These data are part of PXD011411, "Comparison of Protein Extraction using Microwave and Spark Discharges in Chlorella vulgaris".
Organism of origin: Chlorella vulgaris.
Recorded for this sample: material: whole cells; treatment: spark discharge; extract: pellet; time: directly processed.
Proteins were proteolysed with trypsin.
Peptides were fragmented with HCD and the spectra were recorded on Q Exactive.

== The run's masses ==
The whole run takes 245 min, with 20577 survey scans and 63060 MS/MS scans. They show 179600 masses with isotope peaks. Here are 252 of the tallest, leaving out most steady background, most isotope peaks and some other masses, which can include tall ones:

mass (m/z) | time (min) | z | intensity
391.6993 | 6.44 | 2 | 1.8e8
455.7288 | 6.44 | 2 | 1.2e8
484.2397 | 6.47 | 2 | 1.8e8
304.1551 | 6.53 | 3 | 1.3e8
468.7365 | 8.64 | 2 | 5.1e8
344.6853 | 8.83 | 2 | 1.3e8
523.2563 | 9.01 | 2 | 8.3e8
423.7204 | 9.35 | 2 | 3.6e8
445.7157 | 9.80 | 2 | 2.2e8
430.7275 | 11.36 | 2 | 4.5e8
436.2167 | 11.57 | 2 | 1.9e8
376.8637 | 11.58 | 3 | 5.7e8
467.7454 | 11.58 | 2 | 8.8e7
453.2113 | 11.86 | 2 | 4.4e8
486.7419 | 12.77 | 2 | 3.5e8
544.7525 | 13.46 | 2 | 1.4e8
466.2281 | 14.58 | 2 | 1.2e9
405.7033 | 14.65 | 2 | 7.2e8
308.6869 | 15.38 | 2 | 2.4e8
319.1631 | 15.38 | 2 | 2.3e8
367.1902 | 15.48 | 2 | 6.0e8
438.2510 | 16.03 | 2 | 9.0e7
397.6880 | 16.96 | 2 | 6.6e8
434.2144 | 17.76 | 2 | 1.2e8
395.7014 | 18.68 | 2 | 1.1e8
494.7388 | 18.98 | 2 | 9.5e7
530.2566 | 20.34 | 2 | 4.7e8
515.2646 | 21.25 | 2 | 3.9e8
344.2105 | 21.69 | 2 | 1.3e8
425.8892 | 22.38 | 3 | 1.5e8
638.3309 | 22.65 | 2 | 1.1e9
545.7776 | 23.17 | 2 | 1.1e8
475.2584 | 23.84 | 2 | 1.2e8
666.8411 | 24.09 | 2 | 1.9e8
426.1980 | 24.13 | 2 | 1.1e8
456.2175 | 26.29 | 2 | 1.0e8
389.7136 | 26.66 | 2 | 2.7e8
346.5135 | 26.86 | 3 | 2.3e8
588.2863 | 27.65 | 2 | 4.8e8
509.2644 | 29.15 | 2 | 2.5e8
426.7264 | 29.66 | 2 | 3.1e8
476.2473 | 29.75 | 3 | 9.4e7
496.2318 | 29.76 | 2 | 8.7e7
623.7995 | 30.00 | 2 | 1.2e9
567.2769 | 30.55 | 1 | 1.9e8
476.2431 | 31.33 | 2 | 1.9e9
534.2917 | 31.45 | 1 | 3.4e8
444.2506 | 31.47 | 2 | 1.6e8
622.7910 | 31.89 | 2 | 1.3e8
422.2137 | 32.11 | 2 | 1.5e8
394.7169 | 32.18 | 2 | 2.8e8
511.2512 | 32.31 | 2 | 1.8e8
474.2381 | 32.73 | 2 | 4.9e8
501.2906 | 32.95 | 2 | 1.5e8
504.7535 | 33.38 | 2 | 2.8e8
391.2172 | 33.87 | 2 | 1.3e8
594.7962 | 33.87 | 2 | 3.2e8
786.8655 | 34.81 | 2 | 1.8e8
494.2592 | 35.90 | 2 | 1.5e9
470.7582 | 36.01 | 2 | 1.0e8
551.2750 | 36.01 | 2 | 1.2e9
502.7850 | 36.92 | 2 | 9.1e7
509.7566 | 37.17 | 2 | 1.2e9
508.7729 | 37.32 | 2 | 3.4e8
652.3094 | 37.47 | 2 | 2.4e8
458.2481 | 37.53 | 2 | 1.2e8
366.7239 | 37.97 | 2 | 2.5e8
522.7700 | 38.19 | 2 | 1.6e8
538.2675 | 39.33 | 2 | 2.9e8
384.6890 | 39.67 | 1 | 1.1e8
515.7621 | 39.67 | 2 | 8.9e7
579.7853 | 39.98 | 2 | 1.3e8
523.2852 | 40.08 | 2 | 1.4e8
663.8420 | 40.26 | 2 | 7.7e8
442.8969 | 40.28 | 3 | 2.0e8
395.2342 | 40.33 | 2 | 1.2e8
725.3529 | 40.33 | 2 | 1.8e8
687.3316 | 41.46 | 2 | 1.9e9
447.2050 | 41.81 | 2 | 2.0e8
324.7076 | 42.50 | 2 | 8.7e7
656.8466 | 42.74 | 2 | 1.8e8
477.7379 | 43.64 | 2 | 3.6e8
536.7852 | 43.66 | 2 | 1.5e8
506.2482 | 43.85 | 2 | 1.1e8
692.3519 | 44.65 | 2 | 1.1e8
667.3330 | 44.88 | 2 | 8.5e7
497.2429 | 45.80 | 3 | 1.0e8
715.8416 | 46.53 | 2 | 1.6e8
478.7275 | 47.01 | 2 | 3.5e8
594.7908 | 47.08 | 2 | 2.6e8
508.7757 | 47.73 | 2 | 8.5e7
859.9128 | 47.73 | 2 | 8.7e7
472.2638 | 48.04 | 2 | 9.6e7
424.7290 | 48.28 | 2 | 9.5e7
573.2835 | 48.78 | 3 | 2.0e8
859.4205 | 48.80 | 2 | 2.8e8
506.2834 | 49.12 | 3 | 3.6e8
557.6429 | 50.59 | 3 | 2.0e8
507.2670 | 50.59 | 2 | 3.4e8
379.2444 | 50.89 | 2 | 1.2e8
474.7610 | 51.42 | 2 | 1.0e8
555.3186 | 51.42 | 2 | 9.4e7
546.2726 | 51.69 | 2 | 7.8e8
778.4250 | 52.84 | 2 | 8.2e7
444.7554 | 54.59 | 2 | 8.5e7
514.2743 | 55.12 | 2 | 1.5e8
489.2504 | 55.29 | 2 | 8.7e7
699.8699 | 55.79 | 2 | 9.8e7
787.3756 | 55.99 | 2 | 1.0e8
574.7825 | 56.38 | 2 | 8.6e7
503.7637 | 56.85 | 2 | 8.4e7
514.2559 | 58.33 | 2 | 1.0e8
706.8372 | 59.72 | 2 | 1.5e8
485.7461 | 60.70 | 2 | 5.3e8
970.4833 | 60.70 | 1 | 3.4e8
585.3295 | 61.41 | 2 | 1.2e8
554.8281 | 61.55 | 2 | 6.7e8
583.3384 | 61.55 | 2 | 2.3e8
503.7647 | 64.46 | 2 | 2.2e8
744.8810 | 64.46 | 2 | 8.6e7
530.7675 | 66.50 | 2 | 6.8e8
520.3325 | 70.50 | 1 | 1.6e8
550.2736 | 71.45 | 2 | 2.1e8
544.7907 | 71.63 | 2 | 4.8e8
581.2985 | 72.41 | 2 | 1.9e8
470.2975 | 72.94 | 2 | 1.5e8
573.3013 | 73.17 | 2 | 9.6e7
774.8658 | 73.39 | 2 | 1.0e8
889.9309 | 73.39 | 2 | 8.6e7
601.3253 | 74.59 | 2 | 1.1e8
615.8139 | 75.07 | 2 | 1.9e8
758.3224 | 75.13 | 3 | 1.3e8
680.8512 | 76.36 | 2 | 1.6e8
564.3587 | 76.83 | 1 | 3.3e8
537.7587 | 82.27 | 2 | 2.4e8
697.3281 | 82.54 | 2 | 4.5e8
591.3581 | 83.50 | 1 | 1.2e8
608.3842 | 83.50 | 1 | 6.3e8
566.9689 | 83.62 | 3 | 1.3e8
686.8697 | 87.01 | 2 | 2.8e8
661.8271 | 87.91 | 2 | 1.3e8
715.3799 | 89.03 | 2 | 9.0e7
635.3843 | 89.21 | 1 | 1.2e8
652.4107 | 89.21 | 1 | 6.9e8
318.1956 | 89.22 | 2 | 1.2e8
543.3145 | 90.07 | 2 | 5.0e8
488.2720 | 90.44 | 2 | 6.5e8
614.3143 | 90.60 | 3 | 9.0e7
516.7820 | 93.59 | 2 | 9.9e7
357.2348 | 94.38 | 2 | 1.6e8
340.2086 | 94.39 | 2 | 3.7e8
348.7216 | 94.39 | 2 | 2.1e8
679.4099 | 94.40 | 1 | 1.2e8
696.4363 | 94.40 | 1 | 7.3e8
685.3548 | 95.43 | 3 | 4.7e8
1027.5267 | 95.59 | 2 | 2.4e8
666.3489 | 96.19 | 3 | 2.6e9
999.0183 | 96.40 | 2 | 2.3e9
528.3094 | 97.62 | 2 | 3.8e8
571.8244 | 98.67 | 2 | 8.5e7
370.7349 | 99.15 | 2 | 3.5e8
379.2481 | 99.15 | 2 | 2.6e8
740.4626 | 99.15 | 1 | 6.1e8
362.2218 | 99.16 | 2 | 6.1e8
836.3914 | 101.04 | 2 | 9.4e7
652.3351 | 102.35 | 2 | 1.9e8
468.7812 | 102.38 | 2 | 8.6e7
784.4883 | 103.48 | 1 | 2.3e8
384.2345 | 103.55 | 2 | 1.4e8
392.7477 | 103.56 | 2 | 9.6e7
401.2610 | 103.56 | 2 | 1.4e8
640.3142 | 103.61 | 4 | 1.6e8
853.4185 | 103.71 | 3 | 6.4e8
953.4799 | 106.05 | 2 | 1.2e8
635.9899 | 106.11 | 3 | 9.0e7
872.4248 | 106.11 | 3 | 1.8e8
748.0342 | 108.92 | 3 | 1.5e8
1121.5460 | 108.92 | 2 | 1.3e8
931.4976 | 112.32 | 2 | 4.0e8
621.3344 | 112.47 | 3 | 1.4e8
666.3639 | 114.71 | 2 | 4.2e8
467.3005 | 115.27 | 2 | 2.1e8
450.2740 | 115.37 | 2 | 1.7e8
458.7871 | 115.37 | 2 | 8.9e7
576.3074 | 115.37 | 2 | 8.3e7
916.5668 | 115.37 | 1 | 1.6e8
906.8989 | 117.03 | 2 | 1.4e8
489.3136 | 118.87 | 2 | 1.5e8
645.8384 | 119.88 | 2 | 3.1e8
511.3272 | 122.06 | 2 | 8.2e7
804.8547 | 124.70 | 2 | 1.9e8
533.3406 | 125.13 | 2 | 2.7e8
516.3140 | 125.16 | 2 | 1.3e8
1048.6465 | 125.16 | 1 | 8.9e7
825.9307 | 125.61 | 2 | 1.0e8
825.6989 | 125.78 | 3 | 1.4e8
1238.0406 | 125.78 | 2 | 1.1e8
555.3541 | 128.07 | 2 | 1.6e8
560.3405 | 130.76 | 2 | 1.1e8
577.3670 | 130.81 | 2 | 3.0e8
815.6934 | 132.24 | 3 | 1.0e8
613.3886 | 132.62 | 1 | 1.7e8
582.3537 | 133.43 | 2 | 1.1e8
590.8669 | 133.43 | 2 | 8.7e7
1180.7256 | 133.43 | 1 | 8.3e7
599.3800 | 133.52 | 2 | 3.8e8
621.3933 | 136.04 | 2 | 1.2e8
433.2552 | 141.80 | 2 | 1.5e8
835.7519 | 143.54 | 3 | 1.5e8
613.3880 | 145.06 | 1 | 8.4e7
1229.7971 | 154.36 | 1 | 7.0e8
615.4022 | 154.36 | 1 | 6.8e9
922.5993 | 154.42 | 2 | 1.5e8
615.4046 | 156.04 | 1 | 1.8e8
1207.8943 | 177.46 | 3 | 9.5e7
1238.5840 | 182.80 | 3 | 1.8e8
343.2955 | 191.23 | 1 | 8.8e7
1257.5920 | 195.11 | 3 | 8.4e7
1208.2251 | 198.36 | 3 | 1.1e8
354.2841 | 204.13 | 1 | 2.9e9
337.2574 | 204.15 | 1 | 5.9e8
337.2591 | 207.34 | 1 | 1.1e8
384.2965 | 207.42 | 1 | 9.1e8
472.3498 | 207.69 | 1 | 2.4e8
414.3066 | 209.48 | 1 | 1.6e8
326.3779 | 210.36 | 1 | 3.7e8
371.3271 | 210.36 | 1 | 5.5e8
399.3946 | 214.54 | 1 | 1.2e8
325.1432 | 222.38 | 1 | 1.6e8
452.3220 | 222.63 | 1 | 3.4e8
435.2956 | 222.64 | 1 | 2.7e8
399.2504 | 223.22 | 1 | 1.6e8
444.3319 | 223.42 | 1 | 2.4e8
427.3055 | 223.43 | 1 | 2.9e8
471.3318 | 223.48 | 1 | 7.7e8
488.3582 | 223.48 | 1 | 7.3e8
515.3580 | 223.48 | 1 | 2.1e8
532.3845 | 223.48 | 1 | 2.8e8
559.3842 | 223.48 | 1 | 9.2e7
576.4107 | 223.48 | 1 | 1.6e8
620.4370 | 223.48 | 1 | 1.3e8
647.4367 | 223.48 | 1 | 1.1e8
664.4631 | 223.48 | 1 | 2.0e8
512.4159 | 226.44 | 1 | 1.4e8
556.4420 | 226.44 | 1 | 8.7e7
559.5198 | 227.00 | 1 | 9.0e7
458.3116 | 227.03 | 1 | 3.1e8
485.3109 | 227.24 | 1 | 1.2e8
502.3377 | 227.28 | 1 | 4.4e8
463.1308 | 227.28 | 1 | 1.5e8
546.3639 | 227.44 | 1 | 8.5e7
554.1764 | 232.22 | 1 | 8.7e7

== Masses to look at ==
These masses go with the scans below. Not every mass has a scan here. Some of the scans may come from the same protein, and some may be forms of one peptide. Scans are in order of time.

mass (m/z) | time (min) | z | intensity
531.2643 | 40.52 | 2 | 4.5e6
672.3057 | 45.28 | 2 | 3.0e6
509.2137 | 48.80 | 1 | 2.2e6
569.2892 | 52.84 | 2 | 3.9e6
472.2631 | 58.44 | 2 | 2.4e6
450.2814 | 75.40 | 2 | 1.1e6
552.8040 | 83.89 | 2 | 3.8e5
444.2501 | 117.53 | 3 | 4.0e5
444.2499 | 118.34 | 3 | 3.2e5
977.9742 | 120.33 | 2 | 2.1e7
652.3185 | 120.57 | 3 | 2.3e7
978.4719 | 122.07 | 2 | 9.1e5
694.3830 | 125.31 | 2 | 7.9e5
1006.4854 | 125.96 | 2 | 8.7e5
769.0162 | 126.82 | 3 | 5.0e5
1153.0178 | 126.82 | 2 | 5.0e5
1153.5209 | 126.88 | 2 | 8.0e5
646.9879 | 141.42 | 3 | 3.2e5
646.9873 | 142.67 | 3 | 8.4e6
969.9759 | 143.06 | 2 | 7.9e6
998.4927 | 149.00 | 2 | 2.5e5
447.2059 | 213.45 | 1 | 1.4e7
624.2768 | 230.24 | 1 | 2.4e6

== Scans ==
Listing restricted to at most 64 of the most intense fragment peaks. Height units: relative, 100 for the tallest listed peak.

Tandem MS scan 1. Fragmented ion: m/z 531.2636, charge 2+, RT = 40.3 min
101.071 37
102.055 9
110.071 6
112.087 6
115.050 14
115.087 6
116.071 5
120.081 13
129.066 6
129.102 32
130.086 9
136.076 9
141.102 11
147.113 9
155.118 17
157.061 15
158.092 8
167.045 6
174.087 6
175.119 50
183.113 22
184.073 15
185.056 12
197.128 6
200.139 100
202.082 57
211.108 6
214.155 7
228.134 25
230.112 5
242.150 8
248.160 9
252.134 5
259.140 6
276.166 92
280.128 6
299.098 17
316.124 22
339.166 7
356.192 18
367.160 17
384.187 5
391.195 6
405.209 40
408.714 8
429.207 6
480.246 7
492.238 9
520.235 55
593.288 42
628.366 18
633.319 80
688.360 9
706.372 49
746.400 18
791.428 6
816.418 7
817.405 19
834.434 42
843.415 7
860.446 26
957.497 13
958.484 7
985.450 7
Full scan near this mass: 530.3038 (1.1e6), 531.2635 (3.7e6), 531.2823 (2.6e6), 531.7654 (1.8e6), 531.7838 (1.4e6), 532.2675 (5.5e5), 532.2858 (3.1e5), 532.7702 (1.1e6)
First choice: SNNLLDTER, probability 0.98
Peaks accounted for: 175.119 = y1; 405.209 = y3; 520.235 = y4; 633.319 = y5; 746.400 = y6; 860.446 = y7; 202.082 = b2; 316.124 = b3; 429.207 = b4; 158.092 = y1-NH3; 843.415 = y7-NH3; 184.073 = b2-H2O; 185.056 = b2-NH3; 299.098 = b3-NH3; 174.087 = a2; 102.055 = immonium E; 112.087 = immonium R-NH3
Another precursor seems to contribute: NLQLTTDTR [z=2] - 228.134 = b2; 276.166 = y2; 356.192 = b3; 391.195 = y3; 492.238 = y4; 593.288 = y5; 706.372 = y6; 834.434 = y7

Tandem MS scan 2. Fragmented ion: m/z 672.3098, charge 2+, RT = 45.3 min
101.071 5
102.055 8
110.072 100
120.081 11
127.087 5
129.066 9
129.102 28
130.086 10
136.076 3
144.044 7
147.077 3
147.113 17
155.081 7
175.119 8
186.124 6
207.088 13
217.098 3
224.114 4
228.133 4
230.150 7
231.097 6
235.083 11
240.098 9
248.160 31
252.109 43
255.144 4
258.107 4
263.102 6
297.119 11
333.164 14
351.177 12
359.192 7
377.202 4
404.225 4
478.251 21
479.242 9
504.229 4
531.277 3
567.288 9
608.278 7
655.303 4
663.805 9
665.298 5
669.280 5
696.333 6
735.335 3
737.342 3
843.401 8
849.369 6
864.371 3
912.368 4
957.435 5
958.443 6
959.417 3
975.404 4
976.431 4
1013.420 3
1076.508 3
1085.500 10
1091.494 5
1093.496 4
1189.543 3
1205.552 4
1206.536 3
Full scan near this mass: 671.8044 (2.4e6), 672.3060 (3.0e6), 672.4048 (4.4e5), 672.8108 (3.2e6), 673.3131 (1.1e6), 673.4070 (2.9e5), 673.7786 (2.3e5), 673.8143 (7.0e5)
First choice: EQGANFEYASAR selected as M+1, probability 0.99
Peaks accounted for: 175.119 = y1; 404.225 = y4; 567.288 = y5; 696.333 = y6; 843.401 = y7; 957.435 = y8; 1085.500 = y10; 258.107 = b2; 240.098 = b2-H2O; 297.119 = b3-H2O; 102.055 = a1; 101.071 = immonium Q; 120.081 = immonium F; 136.076 = immonium Y; 958.443 = y8 13C

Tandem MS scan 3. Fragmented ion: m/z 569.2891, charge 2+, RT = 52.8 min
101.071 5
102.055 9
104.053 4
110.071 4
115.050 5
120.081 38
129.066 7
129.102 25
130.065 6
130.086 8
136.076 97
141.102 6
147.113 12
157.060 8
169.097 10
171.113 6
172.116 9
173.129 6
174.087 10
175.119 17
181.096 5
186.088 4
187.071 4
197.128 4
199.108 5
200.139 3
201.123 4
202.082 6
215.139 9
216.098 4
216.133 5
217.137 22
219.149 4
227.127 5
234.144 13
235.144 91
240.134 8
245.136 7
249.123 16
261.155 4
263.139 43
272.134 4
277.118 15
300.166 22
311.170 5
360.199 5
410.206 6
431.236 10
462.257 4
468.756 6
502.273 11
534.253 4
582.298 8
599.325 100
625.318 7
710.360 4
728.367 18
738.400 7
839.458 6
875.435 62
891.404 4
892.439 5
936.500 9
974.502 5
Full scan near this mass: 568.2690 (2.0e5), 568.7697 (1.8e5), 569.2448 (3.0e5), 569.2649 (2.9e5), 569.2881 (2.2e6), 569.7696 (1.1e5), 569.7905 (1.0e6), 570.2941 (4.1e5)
First choice: YVFEPAAANR, probability 0.99
Peaks accounted for: 175.119 = y1; 360.199 = y3; 431.236 = y4; 502.273 = y5; 599.325 = y6; 300.166 = y6++; 728.367 = y7; 875.435 = y8; 974.502 = y9; 263.139 = b2; 410.206 = b3; 272.134 = y2-NH3; 582.298 = y6-NH3; 710.360 = y7-H2O; 235.144 = a2; 141.102 = PA-CO internal; 169.097 = PA internal; 186.088 = AN internal; 240.134 = PAA internal; 249.123 = FE-CO internal; 277.118 = FE internal; 311.170 = PAAA internal; 102.055 = immonium E; 120.081 = immonium F; 136.076 = immonium Y

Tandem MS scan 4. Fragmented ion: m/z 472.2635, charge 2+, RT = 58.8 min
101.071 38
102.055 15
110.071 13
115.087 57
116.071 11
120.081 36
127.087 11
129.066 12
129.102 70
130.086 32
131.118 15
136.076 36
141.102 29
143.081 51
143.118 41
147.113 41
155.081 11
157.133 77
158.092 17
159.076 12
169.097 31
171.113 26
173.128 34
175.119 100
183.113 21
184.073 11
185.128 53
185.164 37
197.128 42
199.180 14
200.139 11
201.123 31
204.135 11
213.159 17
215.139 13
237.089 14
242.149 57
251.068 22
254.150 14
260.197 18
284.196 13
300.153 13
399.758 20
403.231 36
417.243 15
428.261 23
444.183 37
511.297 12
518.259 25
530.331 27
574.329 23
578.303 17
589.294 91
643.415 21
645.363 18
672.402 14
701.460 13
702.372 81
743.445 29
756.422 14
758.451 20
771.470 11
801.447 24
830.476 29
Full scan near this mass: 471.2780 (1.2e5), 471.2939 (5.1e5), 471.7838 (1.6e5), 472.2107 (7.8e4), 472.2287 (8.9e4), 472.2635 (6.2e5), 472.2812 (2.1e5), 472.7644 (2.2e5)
First choice: AAVLADLDR, probability 0.95
Peaks accounted for: 175.119 = y1; 403.231 = y3; 518.259 = y4; 589.294 = y5; 702.372 = y6; 801.447 = y7; 143.081 = b2; 242.149 = b3; 158.092 = y1-NH3; 115.087 = a2; 284.196 = AVL internal; 300.153 = LAD internal

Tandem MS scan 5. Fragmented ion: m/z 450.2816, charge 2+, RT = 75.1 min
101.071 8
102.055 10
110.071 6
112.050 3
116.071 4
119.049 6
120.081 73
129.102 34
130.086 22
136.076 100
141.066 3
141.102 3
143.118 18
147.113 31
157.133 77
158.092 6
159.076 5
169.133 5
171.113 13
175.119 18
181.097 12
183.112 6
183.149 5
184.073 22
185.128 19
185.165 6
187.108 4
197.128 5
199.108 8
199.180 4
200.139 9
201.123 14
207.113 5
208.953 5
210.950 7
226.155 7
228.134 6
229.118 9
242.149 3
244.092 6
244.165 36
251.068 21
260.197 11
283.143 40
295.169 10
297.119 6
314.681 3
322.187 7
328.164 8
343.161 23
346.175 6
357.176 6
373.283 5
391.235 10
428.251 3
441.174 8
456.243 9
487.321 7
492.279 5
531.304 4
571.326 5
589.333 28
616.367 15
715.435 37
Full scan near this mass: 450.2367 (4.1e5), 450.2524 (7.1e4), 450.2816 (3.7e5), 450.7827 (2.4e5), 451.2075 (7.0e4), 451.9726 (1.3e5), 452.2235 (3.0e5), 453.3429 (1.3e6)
First choice: AIVENLLK, probability 0.99
Peaks accounted for: 147.113 = y1; 260.197 = y2; 373.283 = y3; 487.321 = y4; 244.165 = y4++; 616.367 = y5; 715.435 = y6; 185.128 = b2; 129.102 = y1-H2O; 130.086 = y1-NH3; 157.133 = a2; 343.161 = VEN internal; 357.176 = ENL internal; 456.243 = IVEN internal; 102.055 = immonium E

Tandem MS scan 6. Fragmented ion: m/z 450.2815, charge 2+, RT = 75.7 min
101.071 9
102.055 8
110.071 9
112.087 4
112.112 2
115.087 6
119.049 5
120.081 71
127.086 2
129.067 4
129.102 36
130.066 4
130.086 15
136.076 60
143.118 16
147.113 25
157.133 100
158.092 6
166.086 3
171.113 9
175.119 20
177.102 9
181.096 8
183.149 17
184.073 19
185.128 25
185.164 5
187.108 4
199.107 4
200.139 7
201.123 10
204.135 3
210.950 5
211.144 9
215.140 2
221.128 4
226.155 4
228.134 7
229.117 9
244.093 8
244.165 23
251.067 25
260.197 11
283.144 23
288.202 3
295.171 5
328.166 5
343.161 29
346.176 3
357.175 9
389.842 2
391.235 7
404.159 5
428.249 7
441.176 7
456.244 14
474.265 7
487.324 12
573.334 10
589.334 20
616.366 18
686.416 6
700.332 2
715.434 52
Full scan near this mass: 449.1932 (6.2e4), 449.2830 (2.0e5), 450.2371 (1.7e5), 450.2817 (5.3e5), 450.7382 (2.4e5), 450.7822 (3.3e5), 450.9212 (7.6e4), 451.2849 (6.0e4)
Same precursor as scan 5. Shared peaks include that scan's b2, y1, y2, y4, y4++, y5 and y6.
First choice: AIVENLLK, probability 0.95
Peaks accounted for: 147.113 = y1; 260.197 = y2; 487.324 = y4; 244.165 = y4++; 616.366 = y5; 715.434 = y6; 185.128 = b2; 129.102 = y1-H2O; 130.086 = y1-NH3; 157.133 = a2; 343.161 = VEN internal; 357.175 = ENL internal; 456.244 = IVEN internal; 102.055 = immonium E

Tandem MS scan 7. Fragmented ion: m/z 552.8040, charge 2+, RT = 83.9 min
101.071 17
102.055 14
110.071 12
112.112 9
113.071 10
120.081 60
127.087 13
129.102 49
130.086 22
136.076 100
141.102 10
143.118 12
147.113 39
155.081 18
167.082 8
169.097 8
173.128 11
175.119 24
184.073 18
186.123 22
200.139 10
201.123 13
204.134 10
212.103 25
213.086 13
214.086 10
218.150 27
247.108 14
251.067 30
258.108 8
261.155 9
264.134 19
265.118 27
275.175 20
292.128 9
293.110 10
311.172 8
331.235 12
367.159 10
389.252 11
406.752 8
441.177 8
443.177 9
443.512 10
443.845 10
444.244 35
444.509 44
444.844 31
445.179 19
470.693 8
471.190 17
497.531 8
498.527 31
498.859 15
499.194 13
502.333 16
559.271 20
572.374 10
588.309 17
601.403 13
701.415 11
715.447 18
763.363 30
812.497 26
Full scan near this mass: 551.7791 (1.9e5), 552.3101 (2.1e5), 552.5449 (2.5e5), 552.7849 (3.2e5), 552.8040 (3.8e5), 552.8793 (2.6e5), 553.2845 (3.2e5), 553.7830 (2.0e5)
First choice: EYPNVLTLR, probability 0.90
Peaks accounted for: 175.119 = y1; 389.252 = y3; 502.333 = y4; 601.403 = y5; 715.447 = y6; 812.497 = y7; 406.752 = y7++; 293.110 = b2; 102.055 = a1; 265.118 = a2; 311.172 = PNV internal; 136.076 = immonium Y

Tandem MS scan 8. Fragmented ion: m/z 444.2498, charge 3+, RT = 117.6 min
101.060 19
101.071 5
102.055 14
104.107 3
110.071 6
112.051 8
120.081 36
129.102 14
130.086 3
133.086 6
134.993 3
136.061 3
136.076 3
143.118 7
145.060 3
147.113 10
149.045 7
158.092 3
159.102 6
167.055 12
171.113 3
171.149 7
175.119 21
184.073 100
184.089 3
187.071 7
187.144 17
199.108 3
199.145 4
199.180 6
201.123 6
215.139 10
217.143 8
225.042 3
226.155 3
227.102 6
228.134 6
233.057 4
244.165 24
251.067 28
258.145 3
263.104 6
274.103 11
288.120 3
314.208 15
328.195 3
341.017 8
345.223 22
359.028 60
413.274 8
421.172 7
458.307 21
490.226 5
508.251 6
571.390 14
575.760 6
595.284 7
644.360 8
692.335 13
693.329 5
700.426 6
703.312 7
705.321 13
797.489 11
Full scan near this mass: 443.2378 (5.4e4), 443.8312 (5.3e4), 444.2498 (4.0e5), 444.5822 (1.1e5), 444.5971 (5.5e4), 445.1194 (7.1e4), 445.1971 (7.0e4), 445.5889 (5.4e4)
First choice: ISGEFPELLGIR, probability 0.99
Peaks accounted for: 175.119 = y1; 345.223 = y3; 458.307 = y4; 571.390 = y5; 700.426 = y6; 797.489 = y7; 201.123 = b2; 258.145 = b3; 158.092 = y1-NH3; 328.195 = y3-NH3; 274.103 = SGE internal; 421.172 = SGEF internal; 102.055 = immonium E; 120.081 = immonium F

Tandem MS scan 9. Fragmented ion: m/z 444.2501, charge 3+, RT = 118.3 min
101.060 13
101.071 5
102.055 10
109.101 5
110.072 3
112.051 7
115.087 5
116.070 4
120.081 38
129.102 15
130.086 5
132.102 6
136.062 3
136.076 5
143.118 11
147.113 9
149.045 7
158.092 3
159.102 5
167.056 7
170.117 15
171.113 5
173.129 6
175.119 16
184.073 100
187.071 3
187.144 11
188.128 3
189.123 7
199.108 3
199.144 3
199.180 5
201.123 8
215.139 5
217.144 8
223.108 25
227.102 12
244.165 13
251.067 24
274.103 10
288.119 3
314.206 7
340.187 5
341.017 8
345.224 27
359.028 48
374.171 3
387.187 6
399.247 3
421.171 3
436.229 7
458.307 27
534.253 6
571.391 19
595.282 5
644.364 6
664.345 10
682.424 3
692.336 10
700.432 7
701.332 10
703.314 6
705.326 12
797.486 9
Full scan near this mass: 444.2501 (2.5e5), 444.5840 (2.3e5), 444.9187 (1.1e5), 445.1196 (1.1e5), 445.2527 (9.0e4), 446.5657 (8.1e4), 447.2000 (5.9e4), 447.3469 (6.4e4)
Same precursor as scan 8. Recurring here: scan 8's b2, y1, y3, y4, y5, y6 and y7.
First choice: ISGEFPELLGIR, probability 0.99
Peaks accounted for: 175.119 = y1; 345.224 = y3; 458.307 = y4; 571.391 = y5; 700.432 = y6; 797.486 = y7; 399.247 = y7++; 201.123 = b2; 387.187 = b4; 534.253 = b5; 158.092 = y1-NH3; 682.424 = y6-H2O; 173.129 = a2; 274.103 = SGE internal; 340.187 = PEL internal; 374.171 = EFP internal; 421.171 = SGEF internal; 102.055 = immonium E; 120.081 = immonium F

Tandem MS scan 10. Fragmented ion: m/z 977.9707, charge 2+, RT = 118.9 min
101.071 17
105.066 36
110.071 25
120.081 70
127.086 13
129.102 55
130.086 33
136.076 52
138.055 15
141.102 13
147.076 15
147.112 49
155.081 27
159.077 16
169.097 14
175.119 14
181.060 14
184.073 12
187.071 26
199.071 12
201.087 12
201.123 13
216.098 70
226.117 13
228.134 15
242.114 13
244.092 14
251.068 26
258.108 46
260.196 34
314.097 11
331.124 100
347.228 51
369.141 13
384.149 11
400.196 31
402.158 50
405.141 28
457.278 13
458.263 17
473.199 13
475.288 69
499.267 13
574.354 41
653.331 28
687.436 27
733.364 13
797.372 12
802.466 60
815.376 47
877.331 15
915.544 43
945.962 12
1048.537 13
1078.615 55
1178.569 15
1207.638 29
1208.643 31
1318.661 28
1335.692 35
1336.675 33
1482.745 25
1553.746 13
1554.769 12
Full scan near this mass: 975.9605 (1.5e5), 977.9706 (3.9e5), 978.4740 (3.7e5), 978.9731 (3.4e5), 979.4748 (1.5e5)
First choice: SQDAAM(+15.99)QEYIDLVQSLK, probability 0.99
Peaks accounted for: 147.112 = y1; 260.196 = y2; 347.228 = y3; 475.288 = y4; 574.354 = y5; 687.436 = y6; 802.466 = y7; 915.544 = y8; 1078.615 = y9; 1207.638 = y10; 1335.692 = y11; 1482.745 = y12; 216.098 = b2; 331.124 = b3; 402.158 = b4; 473.199 = b5; 877.331 = b8; 129.102 = y1-H2O; 130.086 = y1-NH3; 457.278 = y4-H2O; 458.263 = y4-NH3; 733.364 = y12-NH3++; 199.071 = b2-NH3; 314.097 = b3-NH3; 384.149 = b4-H2O; 159.077 = DA-CO internal; 187.071 = DA internal; 201.123 = SL internal; 228.134 = VQ internal; 244.092 = QD internal; 258.108 = QE internal; 405.141 = M(+15.99)QE internal; 101.071 = immonium Q; 136.076 = immonium Y; 1208.643 = y10 13C

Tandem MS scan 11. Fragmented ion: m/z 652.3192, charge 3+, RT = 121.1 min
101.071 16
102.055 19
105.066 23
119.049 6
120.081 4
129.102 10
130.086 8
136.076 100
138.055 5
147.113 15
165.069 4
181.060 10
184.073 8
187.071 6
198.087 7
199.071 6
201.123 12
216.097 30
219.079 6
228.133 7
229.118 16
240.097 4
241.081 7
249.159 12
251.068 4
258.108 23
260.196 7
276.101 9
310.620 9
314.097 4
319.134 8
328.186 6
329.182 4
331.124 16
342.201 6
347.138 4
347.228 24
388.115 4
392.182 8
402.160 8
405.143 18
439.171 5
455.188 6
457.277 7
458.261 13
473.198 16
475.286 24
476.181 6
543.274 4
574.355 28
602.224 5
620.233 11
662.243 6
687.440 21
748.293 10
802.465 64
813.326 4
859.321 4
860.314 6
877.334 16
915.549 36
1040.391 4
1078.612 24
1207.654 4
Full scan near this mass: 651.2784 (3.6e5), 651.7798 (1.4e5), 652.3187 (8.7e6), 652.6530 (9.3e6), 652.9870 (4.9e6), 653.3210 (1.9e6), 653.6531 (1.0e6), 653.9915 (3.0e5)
Same neutral mass as scan 10, at another charge, but 2 min later. Recurring here: that scan's y3, y4, y5, y6, y7, y8, y9 and y10.
First choice: SQDAAM(+15.99)QEYIDLVQSLK, probability 0.99
Peaks accounted for: 147.113 = y1; 260.196 = y2; 347.228 = y3; 475.286 = y4; 574.355 = y5; 687.440 = y6; 802.465 = y7; 915.549 = y8; 1078.612 = y9; 1207.654 = y10; 216.097 = b2; 331.124 = b3; 402.160 = b4; 473.198 = b5; 620.233 = b6; 748.293 = b7; 877.334 = b8; 1040.391 = b9; 129.102 = y1-H2O; 130.086 = y1-NH3; 457.277 = y4-H2O; 458.261 = y4-NH3; 198.087 = b2-H2O; 199.071 = b2-NH3; 314.097 = b3-NH3; 455.188 = b5-H2O; 602.224 = b6-H2O; 859.321 = b8-H2O; 860.314 = b8-NH3; 187.071 = DA internal; 201.123 = SL internal; 219.079 = AM(+15.99) internal; 228.133 = VQ internal; 229.118 = ID internal; 240.097 = QE-H2O internal; 258.108 = QE internal; 276.101 = M(+15.99)Q internal; 328.186 = DLV internal; 329.182 = QSL internal; 342.201 = IDL internal; 347.138 = AM(+15.99)Q internal; 392.182 = YID internal; 405.143 = M(+15.99)QE internal; 476.181 = AM(+15.99)QE internal; 101.071 = immonium Q; 102.055 = immonium E; 136.076 = immonium Y

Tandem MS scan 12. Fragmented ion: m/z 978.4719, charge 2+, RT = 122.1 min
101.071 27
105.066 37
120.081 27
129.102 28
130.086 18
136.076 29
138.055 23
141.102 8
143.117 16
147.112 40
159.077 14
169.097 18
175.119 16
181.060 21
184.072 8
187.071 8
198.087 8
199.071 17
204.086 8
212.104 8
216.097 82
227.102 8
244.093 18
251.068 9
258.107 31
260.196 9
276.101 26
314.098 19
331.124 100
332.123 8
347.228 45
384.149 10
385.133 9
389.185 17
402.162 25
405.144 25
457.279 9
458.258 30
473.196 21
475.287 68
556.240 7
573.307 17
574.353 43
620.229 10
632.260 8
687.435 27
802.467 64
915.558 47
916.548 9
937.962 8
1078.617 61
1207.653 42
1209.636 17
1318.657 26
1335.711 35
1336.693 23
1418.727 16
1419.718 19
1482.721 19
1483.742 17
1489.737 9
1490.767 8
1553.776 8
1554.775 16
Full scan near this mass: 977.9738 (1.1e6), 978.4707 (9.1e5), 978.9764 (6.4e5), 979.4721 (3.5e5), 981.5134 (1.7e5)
First choice: SQDAAM(+15.99)QEYIDLVQSLK selected as M+1, probability 0.65 or SQDAAM(+15.99)Q(+0.98)EYIDLVQSLK, probability 0.25
Deamidation and a 13C precursor both add about 1 Da.
Peaks accounted for under the best match: 147.112 = y1; 260.196 = y2; 347.228 = y3; 475.287 = y4; 574.353 = y5; 687.435 = y6; 802.467 = y7; 915.558 = y8; 1078.617 = y9; 1207.653 = y10; 1335.711 = y11; 1553.776 = y13; 216.097 = b2; 331.124 = b3; 402.162 = b4; 473.196 = b5; 620.229 = b6; 129.102 = y1-H2O; 130.086 = y1-NH3; 457.279 = y4-H2O; 458.258 = y4-NH3; 198.087 = b2-H2O; 199.071 = b2-NH3; 314.098 = b3-NH3; 384.149 = b4-H2O; 385.133 = b4-NH3; 159.077 = DA-CO internal; 187.071 = DA internal; 244.093 = QD internal; 258.107 = QE internal; 276.101 = M(+15.99)Q internal; 405.144 = M(+15.99)QE internal; 101.071 = immonium Q; 136.076 = immonium Y; 1554.775 = y13 13C

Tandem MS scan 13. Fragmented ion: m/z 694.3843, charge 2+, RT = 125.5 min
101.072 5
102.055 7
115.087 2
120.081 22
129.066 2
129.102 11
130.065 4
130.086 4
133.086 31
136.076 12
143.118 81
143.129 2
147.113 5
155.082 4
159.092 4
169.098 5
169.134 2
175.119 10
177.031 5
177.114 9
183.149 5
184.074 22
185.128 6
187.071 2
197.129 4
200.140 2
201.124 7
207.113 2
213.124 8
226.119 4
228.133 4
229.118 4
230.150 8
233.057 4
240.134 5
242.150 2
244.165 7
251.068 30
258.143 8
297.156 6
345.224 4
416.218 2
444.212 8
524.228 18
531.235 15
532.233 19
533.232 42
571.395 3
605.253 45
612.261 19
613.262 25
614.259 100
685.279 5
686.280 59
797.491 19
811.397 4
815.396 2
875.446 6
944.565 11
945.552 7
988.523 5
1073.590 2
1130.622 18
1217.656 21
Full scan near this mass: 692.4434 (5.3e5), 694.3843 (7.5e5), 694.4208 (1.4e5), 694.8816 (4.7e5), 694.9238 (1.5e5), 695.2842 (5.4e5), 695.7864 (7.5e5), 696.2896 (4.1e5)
Against scan 9, the neutral mass is about 57.03 Da heavier. Recurring here: scan 9's y1, y3, y5 and y7. Moved by the same mass: that scan's b2 to 258.143, b4 to 444.212.
First choice: (+57.02)-ISGEFPELLGIR, probability 0.85
Peaks accounted for: 175.119 = y1; 345.224 = y3; 571.395 = y5; 797.491 = y7; 944.565 = y8; 1073.590 = y9; 1130.622 = y10; 1217.656 = y11; 258.143 = b2; 444.212 = b4; 240.134 = b2-H2O; 297.156 = b3-H2O; 143.118 = a1; 230.150 = a2; 416.218 = a4; 102.055 = immonium E; 120.081 = immonium F

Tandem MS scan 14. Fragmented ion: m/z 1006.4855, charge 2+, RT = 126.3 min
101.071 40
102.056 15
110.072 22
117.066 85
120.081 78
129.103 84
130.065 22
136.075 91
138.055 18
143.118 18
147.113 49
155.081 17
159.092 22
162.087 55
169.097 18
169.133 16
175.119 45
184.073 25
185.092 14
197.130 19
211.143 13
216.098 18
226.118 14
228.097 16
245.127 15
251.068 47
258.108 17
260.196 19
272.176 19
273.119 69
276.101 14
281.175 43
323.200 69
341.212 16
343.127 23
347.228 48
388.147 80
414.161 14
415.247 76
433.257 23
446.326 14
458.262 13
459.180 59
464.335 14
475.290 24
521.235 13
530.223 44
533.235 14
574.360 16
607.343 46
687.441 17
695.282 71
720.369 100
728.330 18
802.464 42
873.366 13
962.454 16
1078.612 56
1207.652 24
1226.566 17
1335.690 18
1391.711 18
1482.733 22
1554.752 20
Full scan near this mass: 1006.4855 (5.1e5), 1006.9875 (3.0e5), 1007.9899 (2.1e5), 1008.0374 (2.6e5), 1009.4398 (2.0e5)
Compared with scan 11, the neutral mass is about 57.02 Da heavier. Recurring here: that scan's y2, y3, y4, y5, y6, y7, y9 and y10. Shifted by that mass: that scan's b2 to 273.119, b3 to 388.147, b4 to 459.180, b5 to 530.223.
First choice: (+57.02)-SQDAAM(+15.99)QEYIDLVQSLK, probability 0.75
Peaks accounted for: 147.113 = y1; 260.196 = y2; 347.228 = y3; 475.290 = y4; 574.360 = y5; 687.441 = y6; 802.464 = y7; 1078.612 = y9; 1207.652 = y10; 1335.690 = y11; 1482.733 = y12; 273.119 = b2; 388.147 = b3; 459.180 = b4; 530.223 = b5; 129.103 = y1-H2O; 458.262 = y4-NH3; 117.066 = a1; 245.127 = a2; 258.108 = DAA internal; 101.071 = immonium Q; 102.056 = immonium E; 136.075 = immonium Y

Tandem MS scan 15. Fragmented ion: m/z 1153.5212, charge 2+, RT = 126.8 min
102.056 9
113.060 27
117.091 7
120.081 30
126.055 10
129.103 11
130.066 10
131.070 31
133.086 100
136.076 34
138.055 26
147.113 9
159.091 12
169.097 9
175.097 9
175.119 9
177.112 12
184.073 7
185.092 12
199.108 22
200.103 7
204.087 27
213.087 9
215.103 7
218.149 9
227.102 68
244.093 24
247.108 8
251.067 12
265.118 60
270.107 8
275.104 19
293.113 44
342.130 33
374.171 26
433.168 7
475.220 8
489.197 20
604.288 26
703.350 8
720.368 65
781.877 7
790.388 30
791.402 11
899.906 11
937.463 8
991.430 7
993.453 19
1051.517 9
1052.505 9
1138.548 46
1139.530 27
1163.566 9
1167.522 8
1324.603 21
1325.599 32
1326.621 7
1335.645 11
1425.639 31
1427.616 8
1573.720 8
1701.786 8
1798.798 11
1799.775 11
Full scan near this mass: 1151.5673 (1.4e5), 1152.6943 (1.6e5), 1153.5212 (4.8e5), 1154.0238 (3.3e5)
First choice: EYVDPEFTWSNFSVEEQAK selected as M+1, probability 0.99
Peaks accounted for: 147.113 = y1; 218.149 = y2; 604.288 = y5; 703.350 = y6; 790.388 = y7; 937.463 = y8; 1051.517 = y9; 1138.548 = y10; 1324.603 = y11; 1425.639 = y12; 1701.786 = y14; 1798.798 = y15; 899.906 = y15++; 293.113 = b2; 1167.522 = b9; 129.103 = y1-H2O; 275.104 = b2-H2O; 374.171 = b3-H2O; 489.197 = b4-H2O; 102.056 = a1; 265.118 = a2; 342.130 = DPE internal; 475.220 = YVDP internal; 120.081 = immonium F; 136.076 = immonium Y; 159.091 = immonium W; 1325.599 = y11 13C

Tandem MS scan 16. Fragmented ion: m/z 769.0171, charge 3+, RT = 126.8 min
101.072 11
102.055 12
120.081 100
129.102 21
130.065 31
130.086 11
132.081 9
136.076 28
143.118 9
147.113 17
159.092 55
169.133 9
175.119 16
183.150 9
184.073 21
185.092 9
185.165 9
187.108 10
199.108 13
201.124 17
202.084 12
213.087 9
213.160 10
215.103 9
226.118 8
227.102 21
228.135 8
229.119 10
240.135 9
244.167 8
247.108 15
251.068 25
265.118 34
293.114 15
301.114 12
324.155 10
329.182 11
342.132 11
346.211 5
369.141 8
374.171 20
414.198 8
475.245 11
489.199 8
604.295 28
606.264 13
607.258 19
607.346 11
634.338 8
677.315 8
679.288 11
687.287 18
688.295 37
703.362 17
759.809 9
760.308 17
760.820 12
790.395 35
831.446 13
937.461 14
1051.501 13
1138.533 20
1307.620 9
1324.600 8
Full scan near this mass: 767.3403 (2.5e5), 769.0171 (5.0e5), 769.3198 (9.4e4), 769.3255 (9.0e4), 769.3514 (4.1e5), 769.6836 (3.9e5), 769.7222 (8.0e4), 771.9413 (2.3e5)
First choice: EYVDPEFTWSNFSVEEQAK, probability 0.99
Peaks accounted for: 147.113 = y1; 346.211 = y3; 475.245 = y4; 604.295 = y5; 703.362 = y6; 790.395 = y7; 937.461 = y8; 1051.501 = y9; 1138.533 = y10; 1324.600 = y11; 293.114 = b2; 129.102 = y1-H2O; 130.086 = y1-NH3; 201.124 = y2-NH3; 329.182 = y3-NH3; 374.171 = b3-H2O; 489.199 = b4-H2O; 102.055 = a1; 265.118 = a2; 184.073 = SN-H2O internal; 185.092 = DP-CO internal; 187.108 = SV internal; 199.108 = PE-CO internal; 202.084 = SN internal; 213.087 = DP internal; 215.103 = VD internal; 227.102 = PE internal; 229.119 = VE internal; 342.132 = DPE internal; 101.072 = immonium Q; 120.081 = immonium F; 136.076 = immonium Y; 159.092 = immonium W

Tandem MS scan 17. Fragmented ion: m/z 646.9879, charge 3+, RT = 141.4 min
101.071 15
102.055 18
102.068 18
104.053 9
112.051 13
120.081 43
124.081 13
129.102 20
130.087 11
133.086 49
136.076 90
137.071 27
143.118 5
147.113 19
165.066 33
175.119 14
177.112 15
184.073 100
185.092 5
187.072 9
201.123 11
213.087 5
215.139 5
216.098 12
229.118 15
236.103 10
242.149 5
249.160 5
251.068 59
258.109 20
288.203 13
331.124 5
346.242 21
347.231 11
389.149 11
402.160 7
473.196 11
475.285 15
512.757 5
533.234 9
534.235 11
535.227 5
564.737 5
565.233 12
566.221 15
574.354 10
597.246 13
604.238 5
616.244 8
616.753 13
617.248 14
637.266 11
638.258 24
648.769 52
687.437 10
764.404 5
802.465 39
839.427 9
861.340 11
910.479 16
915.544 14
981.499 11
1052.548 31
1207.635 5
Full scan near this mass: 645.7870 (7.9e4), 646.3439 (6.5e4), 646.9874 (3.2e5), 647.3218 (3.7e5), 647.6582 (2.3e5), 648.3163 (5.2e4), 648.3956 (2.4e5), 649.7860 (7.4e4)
Compared with scan 10, the neutral mass is about 15.98 Da lighter. Shared peaks include scan 10's y1, y3, y4, y5, y6, y7, y8 and y10. Shifted by that mass: that scan's b8 to 861.340.
First choice: SQDAAMQEYIDLVQSLK, probability 0.99
Peaks accounted for: 147.113 = y1; 347.231 = y3; 475.285 = y4; 574.354 = y5; 687.437 = y6; 802.465 = y7; 915.544 = y8; 1207.635 = y10; 216.098 = b2; 331.124 = b3; 402.160 = b4; 473.196 = b5; 604.238 = b6; 861.340 = b8; 129.102 = y1-H2O; 130.087 = y1-NH3; 258.109 = DAA internal; 389.149 = MQE internal; 101.071 = immonium Q; 102.055 = immonium E; 104.053 = immonium M; 136.076 = immonium Y

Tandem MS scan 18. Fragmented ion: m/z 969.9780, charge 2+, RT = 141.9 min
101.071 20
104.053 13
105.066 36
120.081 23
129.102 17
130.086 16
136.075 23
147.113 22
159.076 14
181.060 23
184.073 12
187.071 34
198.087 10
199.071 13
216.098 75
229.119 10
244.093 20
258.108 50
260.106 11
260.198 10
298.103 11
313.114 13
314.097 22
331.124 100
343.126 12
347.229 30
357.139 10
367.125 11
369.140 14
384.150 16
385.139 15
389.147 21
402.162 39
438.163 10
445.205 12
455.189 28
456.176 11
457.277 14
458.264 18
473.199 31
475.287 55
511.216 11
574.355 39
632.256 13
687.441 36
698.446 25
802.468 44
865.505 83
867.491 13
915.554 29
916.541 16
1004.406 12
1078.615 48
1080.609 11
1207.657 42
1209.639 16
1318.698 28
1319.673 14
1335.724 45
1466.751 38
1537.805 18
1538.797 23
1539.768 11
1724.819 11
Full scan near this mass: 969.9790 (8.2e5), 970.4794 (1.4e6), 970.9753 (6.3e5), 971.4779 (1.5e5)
Same neutral mass as scan 17, in a different charge state and at about the same time. The peaks in common include that scan's y1, y3, y4, y5, y6, y7, y8 and y10.
First choice: SQDAAMQEYIDLVQSLK, probability 0.99
Peaks accounted for: 147.113 = y1; 260.198 = y2; 347.229 = y3; 475.287 = y4; 574.355 = y5; 687.441 = y6; 802.468 = y7; 915.554 = y8; 1078.615 = y9; 1207.657 = y10; 1335.724 = y11; 1466.751 = y12; 1537.805 = y13; 216.098 = b2; 331.124 = b3; 402.162 = b4; 473.199 = b5; 129.102 = y1-H2O; 130.086 = y1-NH3; 457.277 = y4-H2O; 458.264 = y4-NH3; 1318.698 = y11-NH3; 198.087 = b2-H2O; 199.071 = b2-NH3; 313.114 = b3-H2O; 314.097 = b3-NH3; 384.150 = b4-H2O; 385.139 = b4-NH3; 455.189 = b5-H2O; 456.176 = b5-NH3; 445.205 = a5; 159.076 = DA-CO internal; 187.071 = DA internal; 229.119 = ID internal; 244.093 = QD internal; 258.108 = QE internal; 260.106 = MQ internal; 389.147 = MQE internal; 101.071 = immonium Q; 104.053 = immonium M; 136.075 = immonium Y; 1538.797 = y13 13C

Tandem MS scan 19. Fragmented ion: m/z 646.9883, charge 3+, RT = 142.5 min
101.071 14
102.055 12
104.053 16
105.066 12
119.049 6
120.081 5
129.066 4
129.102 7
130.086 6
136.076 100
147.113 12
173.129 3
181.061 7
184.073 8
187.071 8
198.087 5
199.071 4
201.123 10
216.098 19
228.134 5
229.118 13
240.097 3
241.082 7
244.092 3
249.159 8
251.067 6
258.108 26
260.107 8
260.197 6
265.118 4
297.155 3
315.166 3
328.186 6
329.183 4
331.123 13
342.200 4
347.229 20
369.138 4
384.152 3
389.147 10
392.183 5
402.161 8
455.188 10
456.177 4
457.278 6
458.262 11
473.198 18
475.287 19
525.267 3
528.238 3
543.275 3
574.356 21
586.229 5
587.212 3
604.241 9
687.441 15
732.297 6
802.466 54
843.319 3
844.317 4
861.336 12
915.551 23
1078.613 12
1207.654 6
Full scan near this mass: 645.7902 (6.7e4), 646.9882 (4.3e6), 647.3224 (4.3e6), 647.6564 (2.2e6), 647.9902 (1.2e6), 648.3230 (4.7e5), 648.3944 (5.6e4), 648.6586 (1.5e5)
Same precursor as scan 17. The peaks in common include scan 17's y1, y3, y4, y5, y6, y7, y8 and y10.
First choice: SQDAAMQEYIDLVQSLK, probability 0.99
Peaks accounted for: 147.113 = y1; 260.197 = y2; 347.229 = y3; 475.287 = y4; 574.356 = y5; 687.441 = y6; 802.466 = y7; 915.551 = y8; 1078.613 = y9; 1207.654 = y10; 216.098 = b2; 331.123 = b3; 402.161 = b4; 473.198 = b5; 604.241 = b6; 732.297 = b7; 861.336 = b8; 129.102 = y1-H2O; 130.086 = y1-NH3; 457.278 = y4-H2O; 458.262 = y4-NH3; 198.087 = b2-H2O; 199.071 = b2-NH3; 384.152 = b4-H2O; 455.188 = b5-H2O; 586.229 = b6-H2O; 587.212 = b6-NH3; 844.317 = b8-NH3; 173.129 = SL-CO internal; 187.071 = DA internal; 201.123 = SL internal; 228.134 = VQ internal; 229.118 = ID internal; 240.097 = QE-H2O internal; 244.092 = QD internal; 258.108 = QE internal; 260.107 = MQ internal; 297.155 = VQS-H2O internal; 315.166 = VQS internal; 328.186 = DLV internal; 329.183 = QSL internal; 342.200 = IDL internal; 389.147 = MQE internal; 392.183 = YID internal; 101.071 = immonium Q; 102.055 = immonium E; 104.053 = immonium M; 136.076 = immonium Y

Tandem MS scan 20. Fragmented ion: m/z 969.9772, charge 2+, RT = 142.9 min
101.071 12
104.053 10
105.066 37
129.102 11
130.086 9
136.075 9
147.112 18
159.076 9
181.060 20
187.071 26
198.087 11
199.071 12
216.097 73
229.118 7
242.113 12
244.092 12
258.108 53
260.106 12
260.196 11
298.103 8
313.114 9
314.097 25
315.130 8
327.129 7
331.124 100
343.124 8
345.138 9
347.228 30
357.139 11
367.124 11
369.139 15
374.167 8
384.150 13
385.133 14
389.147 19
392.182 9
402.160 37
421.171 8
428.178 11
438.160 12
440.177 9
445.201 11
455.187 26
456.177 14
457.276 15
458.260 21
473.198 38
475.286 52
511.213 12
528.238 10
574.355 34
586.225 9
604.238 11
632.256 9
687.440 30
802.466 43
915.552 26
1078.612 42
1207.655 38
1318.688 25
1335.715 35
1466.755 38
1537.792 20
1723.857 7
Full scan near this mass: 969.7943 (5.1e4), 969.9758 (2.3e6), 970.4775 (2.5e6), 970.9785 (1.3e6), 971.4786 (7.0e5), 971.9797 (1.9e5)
Same precursor as scan 18. Recurring here: scan 18's y6, y7, y8, y9, y10, y11, y12 and y13.
First choice: SQDAAMQEYIDLVQSLK, probability 0.99
Peaks accounted for: 147.112 = y1; 260.196 = y2; 347.228 = y3; 475.286 = y4; 574.355 = y5; 687.440 = y6; 802.466 = y7; 915.552 = y8; 1078.612 = y9; 1207.655 = y10; 1335.715 = y11; 1466.755 = y12; 1537.792 = y13; 1723.857 = y15; 216.097 = b2; 331.124 = b3; 402.160 = b4; 473.198 = b5; 604.238 = b6; 129.102 = y1-H2O; 130.086 = y1-NH3; 457.276 = y4-H2O; 458.260 = y4-NH3; 1318.688 = y11-NH3; 198.087 = b2-H2O; 199.071 = b2-NH3; 313.114 = b3-H2O; 314.097 = b3-NH3; 384.150 = b4-H2O; 385.133 = b4-NH3; 455.187 = b5-H2O; 586.225 = b6-H2O; 374.167 = a4; 445.201 = a5; 159.076 = DA-CO internal; 187.071 = DA internal; 229.118 = ID internal; 244.092 = QD internal; 258.108 = QE internal; 260.106 = MQ internal; 315.130 = QDA internal; 389.147 = MQE internal; 392.182 = YID internal; 421.171 = QEY internal; 101.071 = immonium Q; 104.053 = immonium M; 136.075 = immonium Y

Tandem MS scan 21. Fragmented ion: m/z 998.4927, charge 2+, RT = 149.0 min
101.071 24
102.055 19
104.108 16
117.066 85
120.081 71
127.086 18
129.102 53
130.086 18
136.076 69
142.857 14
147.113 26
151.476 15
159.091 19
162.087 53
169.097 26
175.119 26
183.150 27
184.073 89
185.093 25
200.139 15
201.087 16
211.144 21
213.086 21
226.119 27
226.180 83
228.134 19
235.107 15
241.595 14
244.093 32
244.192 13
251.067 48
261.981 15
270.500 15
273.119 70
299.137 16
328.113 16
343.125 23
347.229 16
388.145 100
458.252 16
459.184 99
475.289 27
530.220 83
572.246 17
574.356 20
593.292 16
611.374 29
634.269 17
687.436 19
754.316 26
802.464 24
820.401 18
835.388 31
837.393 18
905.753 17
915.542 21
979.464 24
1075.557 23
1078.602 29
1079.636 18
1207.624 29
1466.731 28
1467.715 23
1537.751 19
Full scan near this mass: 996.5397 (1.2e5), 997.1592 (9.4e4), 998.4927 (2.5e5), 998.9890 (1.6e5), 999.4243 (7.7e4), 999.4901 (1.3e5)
Compared with scan 19, the neutral mass is about 57.03 Da heavier. Recurring here: scan 19's y1, y3, y4, y5, y6, y7, y8 and y9. Shifted by that mass: that scan's b2 to 273.119, b3 to 388.145, b4 to 459.184, b5 to 530.220.
First choice: (+57.02)-SQDAAMQEYIDLVQSLK, probability 0.75
Peaks accounted for: 147.113 = y1; 347.229 = y3; 475.289 = y4; 574.356 = y5; 687.436 = y6; 802.464 = y7; 915.542 = y8; 1078.602 = y9; 1466.731 = y12; 273.119 = b2; 388.145 = b3; 459.184 = b4; 530.220 = b5; 129.102 = y1-H2O; 130.086 = y1-NH3; 458.252 = y4-NH3; 117.066 = a1; 101.071 = immonium Q; 102.055 = immonium E; 136.076 = immonium Y

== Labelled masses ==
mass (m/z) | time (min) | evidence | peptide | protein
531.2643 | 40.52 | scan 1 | SNNLLDTER | RmlD-like substrate binding domain-containing protein (A0A9D4TLT2)
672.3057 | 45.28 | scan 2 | EQGANFEYASAR selected as M+1 | RmlD-like substrate binding domain-containing protein (A0A9D4TLT2)
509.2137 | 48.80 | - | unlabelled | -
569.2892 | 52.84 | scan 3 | YVFEPAAANR | RmlD-like substrate binding domain-containing protein (A0A9D4TLT2)
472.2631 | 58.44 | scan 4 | AAVLADLDR | RmlD-like substrate binding domain-containing protein (A0A9D4TLT2)
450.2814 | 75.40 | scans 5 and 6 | AIVENLLK | RmlD-like substrate binding domain-containing protein (A0A9D4TLT2)
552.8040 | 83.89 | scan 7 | EYPNVLTLR | RmlD-like substrate binding domain-containing protein (A0A9D4TLT2)
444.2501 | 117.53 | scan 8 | ISGEFPELLGIR | RmlD-like substrate binding domain-containing protein (A0A9D4TLT2)
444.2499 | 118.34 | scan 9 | ISGEFPELLGIR | RmlD-like substrate binding domain-containing protein (A0A9D4TLT2)
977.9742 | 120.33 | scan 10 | SQDAAM(+15.99)QEYIDLVQSLK | ACB domain-containing protein (A0A9D4YU83)
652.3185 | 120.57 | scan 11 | SQDAAM(+15.99)QEYIDLVQSLK | ACB domain-containing protein (A0A9D4YU83)
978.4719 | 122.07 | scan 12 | SQDAAM(+15.99)QEYIDLVQSLK selected as M+1 (uncertain) | ACB domain-containing protein (A0A9D4YU83)
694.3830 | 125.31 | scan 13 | (+57.02)-ISGEFPELLGIR | RmlD-like substrate binding domain-containing protein (A0A9D4TLT2)
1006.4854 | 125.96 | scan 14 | (+57.02)-SQDAAM(+15.99)QEYIDLVQSLK (uncertain) | ACB domain-containing protein (A0A9D4YU83), if the peptide is right
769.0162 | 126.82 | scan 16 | EYVDPEFTWSNFSVEEQAK | RmlD-like substrate binding domain-containing protein (A0A9D4TLT2)
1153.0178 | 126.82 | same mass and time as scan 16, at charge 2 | EYVDPEFTWSNFSVEEQAK | RmlD-like substrate binding domain-containing protein (A0A9D4TLT2)
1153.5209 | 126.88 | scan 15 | EYVDPEFTWSNFSVEEQAK selected as M+1 | RmlD-like substrate binding domain-containing protein (A0A9D4TLT2)
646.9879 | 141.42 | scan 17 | SQDAAMQEYIDLVQSLK | ACB domain-containing protein (A0A9D4YU83)
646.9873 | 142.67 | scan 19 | SQDAAMQEYIDLVQSLK | ACB domain-containing protein (A0A9D4YU83)
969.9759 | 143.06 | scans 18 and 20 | SQDAAMQEYIDLVQSLK | ACB domain-containing protein (A0A9D4YU83)
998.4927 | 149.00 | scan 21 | (+57.02)-SQDAAMQEYIDLVQSLK (uncertain) | ACB domain-containing protein (A0A9D4YU83), if the peptide is right
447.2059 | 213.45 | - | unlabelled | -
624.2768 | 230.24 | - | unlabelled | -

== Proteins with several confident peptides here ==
- Scans 1, 2, 3, 4, 5, 6, 7, 8, 9, 13, 15 and 16: 8 peptides of RmlD-like substrate binding domain-containing protein (D9Q98_005340, A0A9D4TLT2). These scans cover residues 33-44, 49-57, 149-165, 238-256, 263-283 and 289-298 of its 311 residues.